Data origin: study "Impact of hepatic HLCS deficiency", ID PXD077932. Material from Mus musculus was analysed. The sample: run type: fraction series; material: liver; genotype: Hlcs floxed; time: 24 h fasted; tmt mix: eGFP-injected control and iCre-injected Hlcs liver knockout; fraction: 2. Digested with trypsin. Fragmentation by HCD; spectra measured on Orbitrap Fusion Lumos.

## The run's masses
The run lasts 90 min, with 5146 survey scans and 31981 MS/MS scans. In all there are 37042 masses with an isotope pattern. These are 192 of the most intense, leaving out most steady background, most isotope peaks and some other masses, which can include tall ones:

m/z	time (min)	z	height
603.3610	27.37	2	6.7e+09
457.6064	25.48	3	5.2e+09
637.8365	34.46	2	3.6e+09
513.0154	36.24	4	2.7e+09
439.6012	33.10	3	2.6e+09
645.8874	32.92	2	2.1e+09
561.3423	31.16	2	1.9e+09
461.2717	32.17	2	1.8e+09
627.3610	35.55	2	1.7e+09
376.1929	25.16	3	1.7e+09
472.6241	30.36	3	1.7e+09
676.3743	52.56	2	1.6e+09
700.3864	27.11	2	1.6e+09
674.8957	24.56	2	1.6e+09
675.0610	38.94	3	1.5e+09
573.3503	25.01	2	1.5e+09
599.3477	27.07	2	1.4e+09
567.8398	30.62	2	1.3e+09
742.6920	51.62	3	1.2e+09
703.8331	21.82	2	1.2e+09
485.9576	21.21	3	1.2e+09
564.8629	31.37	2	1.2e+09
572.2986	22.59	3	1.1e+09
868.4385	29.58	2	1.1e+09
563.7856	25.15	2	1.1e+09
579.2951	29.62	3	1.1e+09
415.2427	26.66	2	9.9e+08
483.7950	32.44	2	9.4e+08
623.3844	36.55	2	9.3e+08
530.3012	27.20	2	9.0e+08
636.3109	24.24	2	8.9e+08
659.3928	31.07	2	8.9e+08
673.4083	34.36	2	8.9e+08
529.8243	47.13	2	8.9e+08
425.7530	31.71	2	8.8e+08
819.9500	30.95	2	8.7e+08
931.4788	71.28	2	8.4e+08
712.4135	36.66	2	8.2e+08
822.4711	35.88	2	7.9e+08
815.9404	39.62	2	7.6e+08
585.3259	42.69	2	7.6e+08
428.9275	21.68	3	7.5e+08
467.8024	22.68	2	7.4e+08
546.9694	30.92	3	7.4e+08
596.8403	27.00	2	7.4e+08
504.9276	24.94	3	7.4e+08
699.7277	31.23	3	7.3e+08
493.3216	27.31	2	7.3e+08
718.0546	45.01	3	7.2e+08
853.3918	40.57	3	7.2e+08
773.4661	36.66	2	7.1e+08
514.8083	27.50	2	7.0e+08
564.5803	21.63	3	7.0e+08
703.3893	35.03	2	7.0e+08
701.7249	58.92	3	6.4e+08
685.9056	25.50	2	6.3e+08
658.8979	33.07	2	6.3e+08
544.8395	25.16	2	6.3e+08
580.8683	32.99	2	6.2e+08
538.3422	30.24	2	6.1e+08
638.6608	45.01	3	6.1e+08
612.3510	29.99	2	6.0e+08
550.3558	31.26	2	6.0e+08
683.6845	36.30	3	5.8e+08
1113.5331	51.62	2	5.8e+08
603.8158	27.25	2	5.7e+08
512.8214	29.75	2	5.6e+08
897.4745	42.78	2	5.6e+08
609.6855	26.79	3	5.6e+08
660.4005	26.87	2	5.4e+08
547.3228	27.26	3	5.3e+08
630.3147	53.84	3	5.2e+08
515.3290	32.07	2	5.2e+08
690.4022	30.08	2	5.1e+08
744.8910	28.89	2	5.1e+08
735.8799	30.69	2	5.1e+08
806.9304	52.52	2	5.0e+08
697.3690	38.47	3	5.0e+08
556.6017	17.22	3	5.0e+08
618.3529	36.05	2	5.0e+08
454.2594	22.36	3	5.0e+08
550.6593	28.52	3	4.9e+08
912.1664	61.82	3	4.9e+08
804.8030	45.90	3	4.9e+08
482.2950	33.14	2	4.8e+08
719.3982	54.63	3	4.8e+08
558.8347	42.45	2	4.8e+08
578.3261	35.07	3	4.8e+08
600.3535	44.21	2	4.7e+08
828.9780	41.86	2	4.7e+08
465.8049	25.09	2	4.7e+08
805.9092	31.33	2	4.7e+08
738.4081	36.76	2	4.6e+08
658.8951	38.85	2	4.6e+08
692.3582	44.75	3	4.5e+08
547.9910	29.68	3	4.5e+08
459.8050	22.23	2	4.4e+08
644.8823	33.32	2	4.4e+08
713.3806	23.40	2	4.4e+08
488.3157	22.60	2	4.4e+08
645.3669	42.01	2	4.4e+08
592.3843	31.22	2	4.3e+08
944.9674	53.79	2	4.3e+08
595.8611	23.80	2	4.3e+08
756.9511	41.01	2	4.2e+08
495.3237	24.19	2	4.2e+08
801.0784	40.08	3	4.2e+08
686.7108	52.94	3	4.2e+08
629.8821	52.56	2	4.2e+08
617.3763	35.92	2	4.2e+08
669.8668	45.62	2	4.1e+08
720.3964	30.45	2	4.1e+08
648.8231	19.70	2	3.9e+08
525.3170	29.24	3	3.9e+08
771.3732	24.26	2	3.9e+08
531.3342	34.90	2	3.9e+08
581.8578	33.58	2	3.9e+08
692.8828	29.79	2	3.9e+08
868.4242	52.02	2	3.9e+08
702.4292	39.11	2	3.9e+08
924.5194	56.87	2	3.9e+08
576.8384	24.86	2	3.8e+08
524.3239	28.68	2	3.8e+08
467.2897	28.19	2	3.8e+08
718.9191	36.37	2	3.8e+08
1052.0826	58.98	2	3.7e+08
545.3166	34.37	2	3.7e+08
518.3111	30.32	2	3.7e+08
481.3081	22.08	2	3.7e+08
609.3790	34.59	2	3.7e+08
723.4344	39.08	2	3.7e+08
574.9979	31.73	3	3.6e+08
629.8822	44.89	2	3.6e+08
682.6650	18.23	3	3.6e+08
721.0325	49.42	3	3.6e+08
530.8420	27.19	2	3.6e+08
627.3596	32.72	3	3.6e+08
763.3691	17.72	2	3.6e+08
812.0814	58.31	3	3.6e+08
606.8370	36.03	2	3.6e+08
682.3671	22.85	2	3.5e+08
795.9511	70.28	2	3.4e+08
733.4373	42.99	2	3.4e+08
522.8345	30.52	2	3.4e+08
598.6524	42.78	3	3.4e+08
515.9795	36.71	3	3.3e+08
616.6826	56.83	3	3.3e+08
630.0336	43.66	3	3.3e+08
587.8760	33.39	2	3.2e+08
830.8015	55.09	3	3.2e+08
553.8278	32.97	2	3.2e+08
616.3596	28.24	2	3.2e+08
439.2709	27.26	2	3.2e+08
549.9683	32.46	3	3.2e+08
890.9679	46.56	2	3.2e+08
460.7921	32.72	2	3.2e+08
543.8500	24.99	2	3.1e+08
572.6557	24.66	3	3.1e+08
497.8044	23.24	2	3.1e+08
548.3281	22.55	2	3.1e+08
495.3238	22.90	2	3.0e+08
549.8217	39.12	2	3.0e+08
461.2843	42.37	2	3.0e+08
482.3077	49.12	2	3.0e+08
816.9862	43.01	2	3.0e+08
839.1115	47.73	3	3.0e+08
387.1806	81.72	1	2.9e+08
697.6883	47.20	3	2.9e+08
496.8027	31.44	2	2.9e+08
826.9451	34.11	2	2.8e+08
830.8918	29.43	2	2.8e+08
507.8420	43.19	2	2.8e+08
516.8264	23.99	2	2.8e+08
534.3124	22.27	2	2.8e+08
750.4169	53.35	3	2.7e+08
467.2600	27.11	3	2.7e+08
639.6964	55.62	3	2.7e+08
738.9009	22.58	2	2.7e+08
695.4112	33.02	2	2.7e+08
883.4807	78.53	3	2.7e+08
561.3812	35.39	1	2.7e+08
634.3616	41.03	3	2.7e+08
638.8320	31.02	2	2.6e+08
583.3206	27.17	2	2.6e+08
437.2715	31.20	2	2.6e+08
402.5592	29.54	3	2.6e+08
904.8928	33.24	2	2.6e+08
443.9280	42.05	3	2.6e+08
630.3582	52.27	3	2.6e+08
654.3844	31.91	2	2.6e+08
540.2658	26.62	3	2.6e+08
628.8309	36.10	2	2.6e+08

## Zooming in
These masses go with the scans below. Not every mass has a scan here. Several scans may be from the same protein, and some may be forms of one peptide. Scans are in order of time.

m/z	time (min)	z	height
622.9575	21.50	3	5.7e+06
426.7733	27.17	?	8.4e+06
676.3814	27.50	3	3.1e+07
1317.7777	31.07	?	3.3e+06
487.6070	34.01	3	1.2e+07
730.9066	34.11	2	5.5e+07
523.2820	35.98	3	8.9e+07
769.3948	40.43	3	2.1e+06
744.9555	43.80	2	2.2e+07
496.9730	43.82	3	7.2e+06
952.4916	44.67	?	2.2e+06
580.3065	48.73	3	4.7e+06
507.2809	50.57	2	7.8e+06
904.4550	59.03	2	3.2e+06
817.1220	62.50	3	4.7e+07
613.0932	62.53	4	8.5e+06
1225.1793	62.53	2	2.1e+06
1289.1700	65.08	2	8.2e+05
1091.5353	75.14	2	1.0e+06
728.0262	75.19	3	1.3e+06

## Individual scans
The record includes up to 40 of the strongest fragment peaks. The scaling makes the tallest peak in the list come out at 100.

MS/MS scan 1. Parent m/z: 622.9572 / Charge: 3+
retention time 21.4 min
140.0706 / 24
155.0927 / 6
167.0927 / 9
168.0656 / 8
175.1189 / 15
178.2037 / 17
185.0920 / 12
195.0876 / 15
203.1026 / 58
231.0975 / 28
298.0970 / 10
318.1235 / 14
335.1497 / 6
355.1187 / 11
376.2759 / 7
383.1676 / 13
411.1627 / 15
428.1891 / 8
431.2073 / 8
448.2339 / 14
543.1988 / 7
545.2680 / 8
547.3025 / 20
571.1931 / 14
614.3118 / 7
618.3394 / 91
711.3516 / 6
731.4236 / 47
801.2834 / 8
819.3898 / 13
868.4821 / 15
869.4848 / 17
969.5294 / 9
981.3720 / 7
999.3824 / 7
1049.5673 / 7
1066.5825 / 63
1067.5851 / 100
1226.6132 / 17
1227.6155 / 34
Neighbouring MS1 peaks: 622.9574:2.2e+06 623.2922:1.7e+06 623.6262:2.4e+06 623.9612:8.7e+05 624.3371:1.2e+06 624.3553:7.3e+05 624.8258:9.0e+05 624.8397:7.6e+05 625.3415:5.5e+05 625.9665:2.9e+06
Assignment: unidentified

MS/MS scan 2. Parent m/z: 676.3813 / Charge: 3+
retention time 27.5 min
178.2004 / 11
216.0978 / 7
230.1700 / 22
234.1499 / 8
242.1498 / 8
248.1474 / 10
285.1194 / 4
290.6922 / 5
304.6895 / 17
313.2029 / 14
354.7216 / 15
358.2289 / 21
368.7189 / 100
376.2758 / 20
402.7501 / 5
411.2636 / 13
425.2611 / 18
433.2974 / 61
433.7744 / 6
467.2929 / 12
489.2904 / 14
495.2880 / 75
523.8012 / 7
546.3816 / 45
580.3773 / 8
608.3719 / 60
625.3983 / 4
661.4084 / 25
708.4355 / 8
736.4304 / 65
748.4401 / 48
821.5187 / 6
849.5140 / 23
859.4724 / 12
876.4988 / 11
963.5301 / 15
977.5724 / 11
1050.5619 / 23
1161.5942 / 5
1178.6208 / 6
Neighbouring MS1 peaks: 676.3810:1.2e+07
Assignment: [+229.1629]-QHLQIQSSQSDLGK[+229.1629]
Conf.: 99%
Alternative assignments: n/a
From: Glycine N-acyltransferase-like protein Keg1 (Keg1, Q9DCY0)
Fragment matches:
| m/z | ion |
|---|---|
| 376.2758 | y1 |
| 433.2974 | y2 |
| 546.3816 | y3 |
| 661.4084 | y4 |
| 748.4401 | y5 |
| 876.4988 | y6 |
| 963.5301 | y7 |
| 1050.5619 | y8 |
| 1178.6208 | y9 |
| 358.2289 | b1 |
| 495.2880 | b2 |
| 248.1474 | b2(2+) |
| 608.3719 | b3 |
| 304.6895 | b3(2+) |
| 736.4304 | b4 |
| 368.7189 | b4(2+) |
| 849.5140 | b5 |
| 425.2611 | b5(2+) |
| 977.5724 | b6 |
| 489.2904 | b6(2+) |
| 859.4724 | y6-NH3 |
| 1161.5942 | y9-NH3 |
| 523.8012 | b7-H2O(2+) |
| 467.2929 | a2 |
| 580.3773 | a3 |
| 708.4355 | a4 |
| 821.5187 | a5 |
| 216.0978 | internal-QS |
| 242.1498 | internal-LQ |
| 230.1700 | intact tag |

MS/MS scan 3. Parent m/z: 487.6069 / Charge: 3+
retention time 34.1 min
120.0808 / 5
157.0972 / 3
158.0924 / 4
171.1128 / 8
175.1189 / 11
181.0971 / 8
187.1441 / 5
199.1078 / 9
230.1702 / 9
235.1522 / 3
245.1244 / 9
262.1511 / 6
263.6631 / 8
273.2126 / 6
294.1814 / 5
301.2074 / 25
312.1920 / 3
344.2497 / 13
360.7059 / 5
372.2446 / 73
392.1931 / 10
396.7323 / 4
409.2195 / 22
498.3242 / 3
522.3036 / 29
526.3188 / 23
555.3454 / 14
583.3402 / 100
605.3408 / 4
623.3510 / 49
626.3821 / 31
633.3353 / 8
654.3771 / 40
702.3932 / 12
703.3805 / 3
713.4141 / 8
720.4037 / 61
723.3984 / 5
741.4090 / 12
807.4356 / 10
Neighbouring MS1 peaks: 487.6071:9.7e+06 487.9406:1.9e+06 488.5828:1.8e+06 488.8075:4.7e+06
Assignment: [+229.1629]-AAPGGASPTIFSR
Conf.: 99%
Alternative assignments: n/a
From: Adenosine 5'-monophosphoramidase HINT2 (Hint2, Q9D0S9)
Fragment matches:
| m/z | ion |
|---|---|
| 175.1189 | y1 |
| 262.1511 | y2 |
| 409.2195 | y3 |
| 522.3036 | y4 |
| 623.3510 | y5 |
| 720.4037 | y6 |
| 360.7059 | y6(2+) |
| 807.4356 | y7 |
| 301.2074 | b1 |
| 372.2446 | b2 |
| 526.3188 | b4 |
| 583.3402 | b5 |
| 654.3771 | b6 |
| 741.4090 | b7 |
| 158.0924 | y1-NH3 |
| 245.1244 | y2-NH3 |
| 392.1931 | y3-NH3 |
| 605.3408 | y5-H2O |
| 702.3932 | y6-H2O |
| 703.3805 | y6-NH3 |
| 723.3984 | b7-H2O |
| 273.2126 | a1 |
| 344.2497 | a2 |
| 498.3242 | a4 |
| 555.3454 | a5 |
| 626.3821 | a6 |
| 713.4141 | a7 |
| 171.1128 | internal-PT-CO |
| 181.0971 | internal-PT-H2O |
| 199.1078 | internal-PT |
| 294.1814 | internal-PTI-H2O |
| 312.1920 | internal-PTI |
| 120.0808 | imm(F) |
| 230.1702 | intact tag |

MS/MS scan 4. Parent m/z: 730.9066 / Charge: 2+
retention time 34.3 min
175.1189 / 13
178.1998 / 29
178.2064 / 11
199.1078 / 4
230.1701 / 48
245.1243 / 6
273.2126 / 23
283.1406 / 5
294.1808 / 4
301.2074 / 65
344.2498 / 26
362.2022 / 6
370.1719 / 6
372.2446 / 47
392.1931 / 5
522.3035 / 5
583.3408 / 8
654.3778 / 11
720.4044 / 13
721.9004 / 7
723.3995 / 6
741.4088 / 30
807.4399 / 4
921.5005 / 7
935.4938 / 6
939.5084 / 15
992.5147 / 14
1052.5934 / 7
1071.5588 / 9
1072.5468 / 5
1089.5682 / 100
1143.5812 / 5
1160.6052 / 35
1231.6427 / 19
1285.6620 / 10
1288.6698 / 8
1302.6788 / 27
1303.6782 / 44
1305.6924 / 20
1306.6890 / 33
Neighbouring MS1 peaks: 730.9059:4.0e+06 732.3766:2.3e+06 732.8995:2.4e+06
The same neutral mass as scan 3, at another charge and at about the same time. Shared peaks include that scan's b2, b5, b6, b7, y1, y4, y6 and y7.
Assignment: [+229.1629]-AAPGGASPTIFSR
Conf.: 99%
Alternative assignments: n/a
From: Adenosine 5'-monophosphoramidase HINT2 (Hint2, Q9D0S9)
Fragment matches:
| m/z | ion |
|---|---|
| 175.1189 | y1 |
| 522.3035 | y4 |
| 720.4044 | y6 |
| 807.4399 | y7 |
| 935.4938 | y9 |
| 992.5147 | y10 |
| 1089.5682 | y11 |
| 1160.6052 | y12 |
| 301.2074 | b1 |
| 372.2446 | b2 |
| 583.3408 | b5 |
| 654.3778 | b6 |
| 741.4088 | b7 |
| 939.5084 | b9 |
| 1052.5934 | b10 |
| 245.1243 | y2-NH3 |
| 392.1931 | y3-NH3 |
| 1071.5588 | y11-H2O |
| 1072.5468 | y11-NH3 |
| 1143.5812 | y12-NH3 |
| 723.3995 | b7-H2O |
| 921.5005 | b9-H2O |
| 273.2126 | a1 |
| 344.2498 | a2 |
| 721.9004 | precursor-H2O(2+) |
| 199.1078 | internal-PT |
| 283.1406 | internal-APGG |
| 370.1719 | internal-PGGAS |
| 230.1701 | intact tag |

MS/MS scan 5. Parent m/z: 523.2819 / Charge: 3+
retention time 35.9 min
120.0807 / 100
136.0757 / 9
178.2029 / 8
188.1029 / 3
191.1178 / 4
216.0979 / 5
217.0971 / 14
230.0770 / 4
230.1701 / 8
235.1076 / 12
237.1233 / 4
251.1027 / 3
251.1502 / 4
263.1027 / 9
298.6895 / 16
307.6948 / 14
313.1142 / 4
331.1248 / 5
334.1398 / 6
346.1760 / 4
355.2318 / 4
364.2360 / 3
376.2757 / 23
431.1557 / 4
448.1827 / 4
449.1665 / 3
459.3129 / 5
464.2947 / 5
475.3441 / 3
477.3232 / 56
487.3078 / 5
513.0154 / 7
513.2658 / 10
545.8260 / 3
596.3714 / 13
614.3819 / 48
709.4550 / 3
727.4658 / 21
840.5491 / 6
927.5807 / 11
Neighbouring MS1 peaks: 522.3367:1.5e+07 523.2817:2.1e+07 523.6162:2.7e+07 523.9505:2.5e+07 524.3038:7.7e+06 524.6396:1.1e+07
Assignment: FDNTYSLLHTK[+229.1629]
Conf.: 99%
Alternative assignments: n/a
From: SEC14-like protein 4 (Sec14l4, Q8R0F9)
Fragment matches:
| m/z | ion |
|---|---|
| 376.2757 | y1 |
| 477.3232 | y2 |
| 614.3819 | y3 |
| 307.6948 | y3(2+) |
| 727.4658 | y4 |
| 364.2360 | y4(2+) |
| 840.5491 | y5 |
| 927.5807 | y6 |
| 464.2947 | y6(2+) |
| 545.8260 | y7(2+) |
| 263.1027 | b2 |
| 459.3129 | y2-H2O |
| 596.3714 | y3-H2O |
| 298.6895 | y3-H2O(2+) |
| 709.4550 | y4-H2O |
| 355.2318 | y4-H2O(2+) |
| 235.1076 | a2 |
| 188.1029 | internal-NT-CO |
| 216.0979 | internal-NT |
| 230.0770 | internal-DN |
| 251.1027 | internal-YS |
| 251.1502 | internal-LH |
| 313.1142 | internal-DNT-H2O |
| 331.1248 | internal-DNT |
| 120.0807 | imm(F) |
| 136.0757 | imm(Y) |
| 230.1701 | intact tag |

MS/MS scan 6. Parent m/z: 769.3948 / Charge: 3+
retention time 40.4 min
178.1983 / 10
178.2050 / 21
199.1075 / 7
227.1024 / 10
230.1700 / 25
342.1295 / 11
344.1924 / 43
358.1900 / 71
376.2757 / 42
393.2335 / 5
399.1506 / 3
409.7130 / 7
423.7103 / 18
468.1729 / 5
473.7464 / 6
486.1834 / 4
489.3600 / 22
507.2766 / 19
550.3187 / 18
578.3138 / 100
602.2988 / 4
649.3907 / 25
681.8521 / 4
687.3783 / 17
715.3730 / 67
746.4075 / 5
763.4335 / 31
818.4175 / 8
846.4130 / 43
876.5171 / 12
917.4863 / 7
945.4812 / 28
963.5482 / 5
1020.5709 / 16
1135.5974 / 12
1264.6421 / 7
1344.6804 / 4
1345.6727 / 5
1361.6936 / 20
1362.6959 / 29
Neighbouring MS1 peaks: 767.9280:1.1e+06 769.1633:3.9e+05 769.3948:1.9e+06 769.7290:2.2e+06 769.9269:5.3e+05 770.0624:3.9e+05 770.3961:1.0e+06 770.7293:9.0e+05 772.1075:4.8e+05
Assignment: [+229.1629]-YNAHMVPEDGSLNC[+57.0215]LK[+229.1629]
Conf.: 99%
Alternative assignments: n/a
From: SEC14-like protein 4 (Sec14l4, Q8R0F9)
Fragment matches:
| m/z | ion |
|---|---|
| 376.2757 | y1 |
| 489.3600 | y2 |
| 649.3907 | y3 |
| 763.4335 | y4 |
| 876.5171 | y5 |
| 963.5482 | y6 |
| 1020.5709 | y7 |
| 1135.5974 | y8 |
| 1264.6421 | y9 |
| 1361.6936 | y10 |
| 393.2335 | b1 |
| 507.2766 | b2 |
| 578.3138 | b3 |
| 715.3730 | b4 |
| 358.1900 | b4(2+) |
| 846.4130 | b5 |
| 423.7103 | b5(2+) |
| 945.4812 | b6 |
| 746.4075 | y4-NH3 |
| 550.3187 | a3 |
| 687.3783 | a4 |
| 818.4175 | a5 |
| 917.4863 | a6 |
| 199.1075 | internal-PE-CO |
| 227.1024 | internal-PE |
| 342.1295 | internal-PED |
| 399.1506 | internal-PEDG |
| 486.1834 | internal-PEDGS |
| 230.1700 | intact tag |
| 1362.6959 | y10 13C |

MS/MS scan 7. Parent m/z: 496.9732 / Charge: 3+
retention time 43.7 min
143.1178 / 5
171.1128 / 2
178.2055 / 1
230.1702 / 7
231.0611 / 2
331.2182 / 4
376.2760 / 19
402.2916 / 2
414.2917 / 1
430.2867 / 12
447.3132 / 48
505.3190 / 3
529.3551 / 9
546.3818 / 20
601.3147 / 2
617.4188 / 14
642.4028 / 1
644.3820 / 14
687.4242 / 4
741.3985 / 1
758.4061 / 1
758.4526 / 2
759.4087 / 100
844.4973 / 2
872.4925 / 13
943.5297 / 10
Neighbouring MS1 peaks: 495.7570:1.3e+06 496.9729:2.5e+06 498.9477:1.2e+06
Assignment: [+229.1629]-TVVDDIAVAK[+229.1629]
Conf.: 99%
Alternative assignments: n/a
From: Alcohol dehydrogenase 1 (Adh1, P00329)
Fragment matches:
| m/z | ion |
|---|---|
| 376.2760 | y1 |
| 447.3132 | y2 |
| 546.3818 | y3 |
| 617.4188 | y4 |
| 331.2182 | b1 |
| 430.2867 | b2 |
| 529.3551 | b3 |
| 644.3820 | b4 |
| 759.4087 | b5 |
| 872.4925 | b6 |
| 943.5297 | b7 |
| 741.3985 | b5-H2O |
| 402.2916 | a2 |
| 844.4973 | a6 |
| 143.1178 | internal-AV-CO |
| 171.1128 | internal-AV |
| 231.0611 | internal-DD |
| 230.1702 | intact tag |

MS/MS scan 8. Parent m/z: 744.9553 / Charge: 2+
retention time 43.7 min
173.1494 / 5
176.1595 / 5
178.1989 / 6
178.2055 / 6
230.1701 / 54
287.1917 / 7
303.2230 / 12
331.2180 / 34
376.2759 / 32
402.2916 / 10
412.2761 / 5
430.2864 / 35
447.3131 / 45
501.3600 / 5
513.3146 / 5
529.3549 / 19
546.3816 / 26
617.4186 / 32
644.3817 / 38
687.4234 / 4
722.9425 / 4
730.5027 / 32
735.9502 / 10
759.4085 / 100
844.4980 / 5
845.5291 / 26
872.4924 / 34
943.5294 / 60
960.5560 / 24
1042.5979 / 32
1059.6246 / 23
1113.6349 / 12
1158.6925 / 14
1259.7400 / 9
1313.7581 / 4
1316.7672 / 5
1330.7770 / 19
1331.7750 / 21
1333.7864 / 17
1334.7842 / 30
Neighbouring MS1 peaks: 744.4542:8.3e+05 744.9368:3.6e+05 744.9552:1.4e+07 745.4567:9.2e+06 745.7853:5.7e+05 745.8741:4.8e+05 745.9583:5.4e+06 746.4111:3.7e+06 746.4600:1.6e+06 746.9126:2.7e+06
Same neutral mass as scan 7, at another charge and at about the same time. Recurring here: scan 7's b4, b5, b6, b7, y1, y2, y3 and y4.
Assignment: [+229.1629]-TVVDDIAVAK[+229.1629]
Conf.: 99%
Alternative assignments: n/a
From: Alcohol dehydrogenase 1 (Adh1, P00329)
Fragment matches:
| m/z | ion |
|---|---|
| 376.2759 | y1 |
| 447.3131 | y2 |
| 546.3816 | y3 |
| 617.4186 | y4 |
| 730.5027 | y5 |
| 845.5291 | y6 |
| 960.5560 | y7 |
| 1059.6246 | y8 |
| 1158.6925 | y9 |
| 331.2180 | b1 |
| 430.2864 | b2 |
| 529.3549 | b3 |
| 644.3817 | b4 |
| 759.4085 | b5 |
| 872.4924 | b6 |
| 943.5294 | b7 |
| 1042.5979 | b8 |
| 1113.6349 | b9 |
| 412.2761 | b2-H2O |
| 303.2230 | a1 |
| 402.2916 | a2 |
| 501.3600 | a3 |
| 844.4980 | a6 |
| 735.9502 | precursor-H2O(2+) |
| 230.1701 | intact tag |

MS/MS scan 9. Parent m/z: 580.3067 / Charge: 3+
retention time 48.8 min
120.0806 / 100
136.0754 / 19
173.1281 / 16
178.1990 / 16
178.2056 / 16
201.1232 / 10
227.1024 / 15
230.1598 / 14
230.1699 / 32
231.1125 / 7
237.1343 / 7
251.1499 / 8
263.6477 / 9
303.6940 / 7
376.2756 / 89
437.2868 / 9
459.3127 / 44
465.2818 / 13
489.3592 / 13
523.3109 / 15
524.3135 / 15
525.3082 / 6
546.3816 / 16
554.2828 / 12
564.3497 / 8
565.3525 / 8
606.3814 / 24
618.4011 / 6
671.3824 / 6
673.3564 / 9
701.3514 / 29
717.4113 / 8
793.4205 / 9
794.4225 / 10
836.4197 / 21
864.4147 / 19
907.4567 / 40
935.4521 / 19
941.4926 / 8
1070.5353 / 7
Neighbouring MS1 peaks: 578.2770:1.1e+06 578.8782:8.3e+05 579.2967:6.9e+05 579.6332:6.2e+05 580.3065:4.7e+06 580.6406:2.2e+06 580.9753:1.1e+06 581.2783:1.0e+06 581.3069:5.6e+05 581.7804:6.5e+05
Assignment: LTLHVGDGFEFM[+15.9949]K[+229.1629]
Conf.: 80%
Alternative assignments: anything else [20%]
From: Spermidine synthase (Srm, Q64674), if the peptide is right
Fragment matches:
| m/z | ion |
|---|---|
| 376.2756 | y1 |
| 523.3109 | y2 |
| 465.2818 | b4 |
| 564.3497 | b5 |
| 793.4205 | b8 |
| 459.3127 | y2-CH4SO |
| 606.3814 | y3-CH4SO |
| 437.2868 | a4 |
| 120.0806 | imm(F) |
| 230.1699 | intact tag |

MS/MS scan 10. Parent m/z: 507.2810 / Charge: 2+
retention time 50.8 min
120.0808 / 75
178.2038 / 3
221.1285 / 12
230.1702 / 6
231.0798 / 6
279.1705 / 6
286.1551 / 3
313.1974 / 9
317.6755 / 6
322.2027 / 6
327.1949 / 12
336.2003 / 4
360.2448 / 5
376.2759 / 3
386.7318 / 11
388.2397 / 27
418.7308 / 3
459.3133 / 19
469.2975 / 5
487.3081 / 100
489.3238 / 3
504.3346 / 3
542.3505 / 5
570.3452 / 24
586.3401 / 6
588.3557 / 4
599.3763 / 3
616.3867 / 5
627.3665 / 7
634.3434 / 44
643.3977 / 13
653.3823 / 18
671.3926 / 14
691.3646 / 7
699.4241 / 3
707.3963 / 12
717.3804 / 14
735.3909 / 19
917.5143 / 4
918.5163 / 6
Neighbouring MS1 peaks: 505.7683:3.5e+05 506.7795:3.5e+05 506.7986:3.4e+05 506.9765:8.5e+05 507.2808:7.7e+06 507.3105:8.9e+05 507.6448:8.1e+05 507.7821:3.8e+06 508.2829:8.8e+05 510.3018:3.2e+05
Assignment: [+229.1629]-GTVM[+15.9949]TFL
Conf.: 98%
Alternative assignments: n/a
From: D-dopachrome decarboxylase (Ddt, O35215)
Fragment matches:
| m/z | ion |
|---|---|
| 279.1705 | y2 |
| 388.2397 | b2 |
| 487.3081 | b3 |
| 634.3434 | b4 |
| 735.3909 | b5 |
| 469.2975 | b3-H2O |
| 570.3452 | b4-CH4SO |
| 671.3926 | b5-CH4SO |
| 717.3804 | b5-H2O |
| 360.2448 | a2 |
| 459.3133 | a3 |
| 707.3963 | a5 |
| 120.0808 | imm(F) |
| 230.1702 | intact tag |

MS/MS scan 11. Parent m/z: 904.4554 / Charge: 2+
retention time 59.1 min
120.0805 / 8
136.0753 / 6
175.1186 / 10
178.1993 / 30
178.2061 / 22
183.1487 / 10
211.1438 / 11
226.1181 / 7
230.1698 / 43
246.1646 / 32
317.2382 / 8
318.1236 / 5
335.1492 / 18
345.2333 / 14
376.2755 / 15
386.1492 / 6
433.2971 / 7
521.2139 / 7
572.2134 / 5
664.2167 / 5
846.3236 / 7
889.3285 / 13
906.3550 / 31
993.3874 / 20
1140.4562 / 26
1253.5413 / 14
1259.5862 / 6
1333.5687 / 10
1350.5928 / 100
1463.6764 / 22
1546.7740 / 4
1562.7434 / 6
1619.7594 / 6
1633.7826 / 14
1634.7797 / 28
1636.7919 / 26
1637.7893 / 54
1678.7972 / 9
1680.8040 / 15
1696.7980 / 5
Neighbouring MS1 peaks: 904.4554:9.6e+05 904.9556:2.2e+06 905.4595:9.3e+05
Assignment: unassigned

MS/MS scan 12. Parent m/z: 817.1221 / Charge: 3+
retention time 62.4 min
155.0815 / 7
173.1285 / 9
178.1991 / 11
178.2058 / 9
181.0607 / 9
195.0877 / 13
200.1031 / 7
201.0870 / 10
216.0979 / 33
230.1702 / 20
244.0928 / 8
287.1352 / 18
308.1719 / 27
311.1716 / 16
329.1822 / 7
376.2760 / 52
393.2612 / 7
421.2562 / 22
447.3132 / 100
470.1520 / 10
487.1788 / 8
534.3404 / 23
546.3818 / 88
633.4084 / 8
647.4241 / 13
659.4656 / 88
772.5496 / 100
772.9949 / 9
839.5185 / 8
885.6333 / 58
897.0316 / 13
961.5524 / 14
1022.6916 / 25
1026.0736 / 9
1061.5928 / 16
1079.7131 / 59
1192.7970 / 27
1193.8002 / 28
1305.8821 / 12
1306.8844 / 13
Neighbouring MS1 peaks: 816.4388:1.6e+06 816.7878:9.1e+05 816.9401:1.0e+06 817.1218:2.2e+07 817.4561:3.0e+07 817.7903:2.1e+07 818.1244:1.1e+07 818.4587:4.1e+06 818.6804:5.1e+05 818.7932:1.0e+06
Assignment: ISQAEEDDQQLLGHLLLVAK[+229.1629]
Conf.: 99%
Alternative assignments: n/a
From: Adenosine 5'-monophosphoramidase HINT2 (Hint2, Q9D0S9)
Fragment matches:
| m/z | ion |
|---|---|
| 376.2760 | y1 |
| 447.3132 | y2 |
| 546.3818 | y3 |
| 659.4656 | y4 |
| 772.5496 | y5 |
| 885.6333 | y6 |
| 1022.6916 | y7 |
| 1079.7131 | y8 |
| 1192.7970 | y9 |
| 1305.8821 | y10 |
| 329.1822 | b3 |
| 772.9949 | y12-NH3(2+) |
| 311.1716 | b3-H2O |
| 173.1285 | a2 |
| 195.0877 | internal-GH |
| 200.1031 | internal-QA |
| 201.0870 | internal-AE |
| 216.0979 | internal-SQ |
| 244.0928 | internal-DQ |
| 287.1352 | internal-SQA |
| 308.1719 | internal-LGH |
| 421.2562 | internal-LLGH |
| 487.1788 | internal-DDQQ |
| 230.1702 | intact tag |
| 1193.8002 | y9 13C |
| 1306.8844 | y10 13C |

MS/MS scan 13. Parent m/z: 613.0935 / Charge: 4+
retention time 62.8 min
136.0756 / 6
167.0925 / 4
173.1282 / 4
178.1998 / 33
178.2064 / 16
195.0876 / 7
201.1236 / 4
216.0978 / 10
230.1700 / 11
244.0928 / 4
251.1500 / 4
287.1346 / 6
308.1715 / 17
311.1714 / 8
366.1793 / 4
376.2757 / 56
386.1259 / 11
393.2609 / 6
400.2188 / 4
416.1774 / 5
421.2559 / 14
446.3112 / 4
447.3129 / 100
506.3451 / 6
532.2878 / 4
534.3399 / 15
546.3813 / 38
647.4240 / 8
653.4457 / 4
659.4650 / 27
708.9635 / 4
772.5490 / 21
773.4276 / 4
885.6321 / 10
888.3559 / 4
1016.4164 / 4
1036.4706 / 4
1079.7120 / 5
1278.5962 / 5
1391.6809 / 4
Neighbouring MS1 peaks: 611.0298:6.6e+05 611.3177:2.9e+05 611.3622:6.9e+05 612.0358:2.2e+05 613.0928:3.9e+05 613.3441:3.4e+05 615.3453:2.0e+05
The same neutral mass as scan 12, in a different charge state and at about the same time. The peaks in common include scan 12's y1, y2, y3, y4, y5, y6 and y8.
Assignment: ISQAEEDDQQLLGHLLLVAK[+229.1629]
Conf.: 99%
Alternative assignments: n/a
From: Adenosine 5'-monophosphoramidase HINT2 (Hint2, Q9D0S9)
Fragment matches:
| m/z | ion |
|---|---|
| 376.2757 | y1 |
| 447.3129 | y2 |
| 546.3813 | y3 |
| 659.4650 | y4 |
| 772.5490 | y5 |
| 885.6321 | y6 |
| 1079.7120 | y8 |
| 653.4457 | y10(2+) |
| 201.1236 | b2 |
| 400.2188 | b4 |
| 888.3559 | b8 |
| 1016.4164 | b9 |
| 708.9635 | y11-NH3(2+) |
| 311.1714 | b3-H2O |
| 173.1282 | a2 |
| 167.0925 | internal-GH-CO |
| 195.0876 | internal-GH |
| 216.0978 | internal-SQ |
| 244.0928 | internal-DQ |
| 251.1500 | internal-HL |
| 287.1346 | internal-SQA |
| 308.1715 | internal-LGH |
| 416.1774 | internal-SQAE |
| 421.2559 | internal-LLGH |
| 230.1700 | intact tag |

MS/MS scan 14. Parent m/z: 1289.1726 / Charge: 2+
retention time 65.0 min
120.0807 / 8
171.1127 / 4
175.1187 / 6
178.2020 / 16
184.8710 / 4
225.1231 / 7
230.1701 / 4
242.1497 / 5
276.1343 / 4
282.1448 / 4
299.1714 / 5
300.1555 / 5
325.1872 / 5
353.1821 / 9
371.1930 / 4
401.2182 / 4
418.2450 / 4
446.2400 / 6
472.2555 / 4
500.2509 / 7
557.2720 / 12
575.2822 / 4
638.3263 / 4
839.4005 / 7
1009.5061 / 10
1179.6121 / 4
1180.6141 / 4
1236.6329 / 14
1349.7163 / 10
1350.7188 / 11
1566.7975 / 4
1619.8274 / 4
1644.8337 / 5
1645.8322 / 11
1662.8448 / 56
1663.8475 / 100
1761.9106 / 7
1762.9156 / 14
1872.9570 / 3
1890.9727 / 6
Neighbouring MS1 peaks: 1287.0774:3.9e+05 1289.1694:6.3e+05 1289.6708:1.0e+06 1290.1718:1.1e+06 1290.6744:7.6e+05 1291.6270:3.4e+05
Assignment: [+229.1629]-HLSVSSQNPGRSSPPPGYVPER
Conf.: 60%
Alternative assignments: anything else [40%]
From: Mitogen-activated protein kinase kinase kinase 3 (Map3k3, Q61084), if the peptide is right
Fragment matches:
| m/z | ion |
|---|---|
| 175.1187 | y1 |
| 1179.6121 | b9 |
| 1236.6329 | b10 |
| 1566.7975 | b13 |
| 1663.8475 | b14 |
| 1645.8322 | b14-H2O |
| 1180.6141 | b9 13C |

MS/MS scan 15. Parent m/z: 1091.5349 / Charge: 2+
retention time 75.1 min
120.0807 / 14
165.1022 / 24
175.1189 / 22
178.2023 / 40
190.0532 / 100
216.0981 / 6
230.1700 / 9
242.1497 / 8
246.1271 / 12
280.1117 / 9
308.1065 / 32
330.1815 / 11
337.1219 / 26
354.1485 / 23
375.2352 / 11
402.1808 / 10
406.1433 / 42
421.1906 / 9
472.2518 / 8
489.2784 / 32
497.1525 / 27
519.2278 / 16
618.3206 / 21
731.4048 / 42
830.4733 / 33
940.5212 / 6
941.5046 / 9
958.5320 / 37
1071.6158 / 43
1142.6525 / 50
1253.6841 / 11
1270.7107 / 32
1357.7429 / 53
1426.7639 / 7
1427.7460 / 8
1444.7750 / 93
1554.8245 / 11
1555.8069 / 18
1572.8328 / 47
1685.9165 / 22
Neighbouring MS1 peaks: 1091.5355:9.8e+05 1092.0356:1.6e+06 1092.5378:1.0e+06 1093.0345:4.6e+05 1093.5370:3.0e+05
Assignment: [+42.0106]-M[+15.9949]FC[+57.0215]LQSSQALQVLENSLR
Conf.: 99%
Alternative assignments: n/a
From: Glycine N-acyltransferase-like protein Keg1 (Keg1, Q9DCY0)
Fragment matches:
| m/z | ion |
|---|---|
| 175.1189 | y1 |
| 375.2352 | y3 |
| 489.2784 | y4 |
| 618.3206 | y5 |
| 731.4048 | y6 |
| 830.4733 | y7 |
| 958.5320 | y8 |
| 1071.6158 | y9 |
| 1142.6525 | y10 |
| 1270.7107 | y11 |
| 1357.7429 | y12 |
| 1444.7750 | y13 |
| 1572.8328 | y14 |
| 1685.9165 | y15 |
| 190.0532 | b1 |
| 337.1219 | b2 |
| 497.1525 | b3 |
| 472.2518 | y4-NH3 |
| 940.5212 | y8-H2O |
| 941.5046 | y8-NH3 |
| 1253.6841 | y11-NH3 |
| 1426.7639 | y13-H2O |
| 1427.7460 | y13-NH3 |
| 1554.8245 | y14-H2O |
| 1555.8069 | y14-NH3 |
| 216.0981 | internal-QS |
| 242.1497 | internal-LQ |
| 280.1117 | internal-FC[+57.0215]-CO |
| 308.1065 | internal-FC[+57.0215] |
| 402.1808 | internal-C[+57.0215]LQ |
| 421.1906 | internal-FC[+57.0215]L |
| 120.0807 | imm(F) |

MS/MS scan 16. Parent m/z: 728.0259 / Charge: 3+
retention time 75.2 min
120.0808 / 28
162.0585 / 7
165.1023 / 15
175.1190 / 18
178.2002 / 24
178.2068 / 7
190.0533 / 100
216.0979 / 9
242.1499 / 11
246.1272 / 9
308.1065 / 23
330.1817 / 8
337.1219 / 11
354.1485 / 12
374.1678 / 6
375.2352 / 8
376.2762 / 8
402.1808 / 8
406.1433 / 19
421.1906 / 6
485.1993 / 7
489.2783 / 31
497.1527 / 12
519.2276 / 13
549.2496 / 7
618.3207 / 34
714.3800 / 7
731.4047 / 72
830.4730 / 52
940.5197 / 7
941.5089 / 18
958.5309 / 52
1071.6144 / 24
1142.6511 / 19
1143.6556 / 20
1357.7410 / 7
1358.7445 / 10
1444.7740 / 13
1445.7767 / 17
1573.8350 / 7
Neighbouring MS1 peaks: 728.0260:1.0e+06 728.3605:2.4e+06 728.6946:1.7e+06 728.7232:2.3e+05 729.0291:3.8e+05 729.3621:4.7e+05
Same neutral mass as scan 15, in a different charge state and at about the same time. Shared peaks include that scan's y5, y6, y7, y8, y9, y10, y12 and y13.
Assignment: [+42.0106]-M[+15.9949]FC[+57.0215]LQSSQALQVLENSLR
Conf.: 99%
Alternative assignments: n/a
From: Glycine N-acyltransferase-like protein Keg1 (Keg1, Q9DCY0)
Fragment matches:
| m/z | ion |
|---|---|
| 175.1190 | y1 |
| 375.2352 | y3 |
| 489.2783 | y4 |
| 618.3207 | y5 |
| 731.4047 | y6 |
| 830.4730 | y7 |
| 958.5309 | y8 |
| 1071.6144 | y9 |
| 1142.6511 | y10 |
| 1357.7410 | y12 |
| 1444.7740 | y13 |
| 190.0533 | b1 |
| 337.1219 | b2 |
| 497.1527 | b3 |
| 714.3800 | y6-NH3 |
| 940.5197 | y8-H2O |
| 941.5089 | y8-NH3 |
| 162.0585 | a1 |
| 216.0979 | internal-QS |
| 242.1499 | internal-LQ |
| 308.1065 | internal-FC[+57.0215] |
| 374.1678 | internal-SSQA |
| 402.1808 | internal-C[+57.0215]LQ |
| 421.1906 | internal-FC[+57.0215]L |
| 549.2496 | internal-FC[+57.0215]LQ |
| 120.0808 | imm(F) |
| 1143.6556 | y10 13C |
| 1358.7445 | y12 13C |
| 1445.7767 | y13 13C |

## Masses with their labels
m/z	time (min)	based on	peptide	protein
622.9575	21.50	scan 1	not assigned	-
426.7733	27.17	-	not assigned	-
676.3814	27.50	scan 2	[+229.1629]-QHLQIQSSQSDLGK[+229.1629]	Keg1
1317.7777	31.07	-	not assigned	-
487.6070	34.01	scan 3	[+229.1629]-AAPGGASPTIFSR	Hint2
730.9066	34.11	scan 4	[+229.1629]-AAPGGASPTIFSR	Hint2
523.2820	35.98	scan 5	FDNTYSLLHTK[+229.1629]	Sec14l4
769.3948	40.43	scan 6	[+229.1629]-YNAHMVPEDGSLNC[+57.0215]LK[+229.1629]	Sec14l4
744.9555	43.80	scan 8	[+229.1629]-TVVDDIAVAK[+229.1629]	Adh1
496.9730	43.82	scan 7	[+229.1629]-TVVDDIAVAK[+229.1629]	Adh1
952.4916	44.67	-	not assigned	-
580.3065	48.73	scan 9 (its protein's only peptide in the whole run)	LTLHVGDGFEFM[+15.9949]K[+229.1629] (uncertain)	Srm, if the peptide is right (rests on one peptide)
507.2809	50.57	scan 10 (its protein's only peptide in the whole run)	[+229.1629]-GTVM[+15.9949]TFL	Ddt (rests on one peptide)
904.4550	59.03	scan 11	not assigned	-
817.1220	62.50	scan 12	ISQAEEDDQQLLGHLLLVAK[+229.1629]	Hint2
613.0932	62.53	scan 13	ISQAEEDDQQLLGHLLLVAK[+229.1629]	Hint2
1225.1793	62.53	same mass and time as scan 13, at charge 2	ISQAEEDDQQLLGHLLLVAK[+229.1629]	Hint2
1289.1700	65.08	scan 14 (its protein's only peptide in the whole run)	[+229.1629]-HLSVSSQNPGRSSPPPGYVPER (uncertain)	Map3k3, if the peptide is right (rests on one peptide)
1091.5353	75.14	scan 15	[+42.0106]-M[+15.9949]FC[+57.0215]LQSSQALQVLENSLR	Keg1
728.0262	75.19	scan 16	[+42.0106]-M[+15.9949]FC[+57.0215]LQSSQALQVLENSLR	Keg1

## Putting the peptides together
- Scans 2, 15 and 16: 2 peptides of Glycine N-acyltransferase-like protein Keg1 (Keg1, Q9DCY0). These scans cover residues 1-18 and 99-112 of its 295 residues.
- Scans 3, 4, 12 and 13: 2 peptides of Adenosine 5'-monophosphoramidase HINT2 (Hint2, Q9D0S9). These scans cover residues 46-58 and 100-119 of its 163 residues.
- Scans 5 and 6: 2 peptides of SEC14-like protein 4 (Sec14l4, Q8R0F9). These scans cover residues 342-357 and 365-375 of its 403 residues.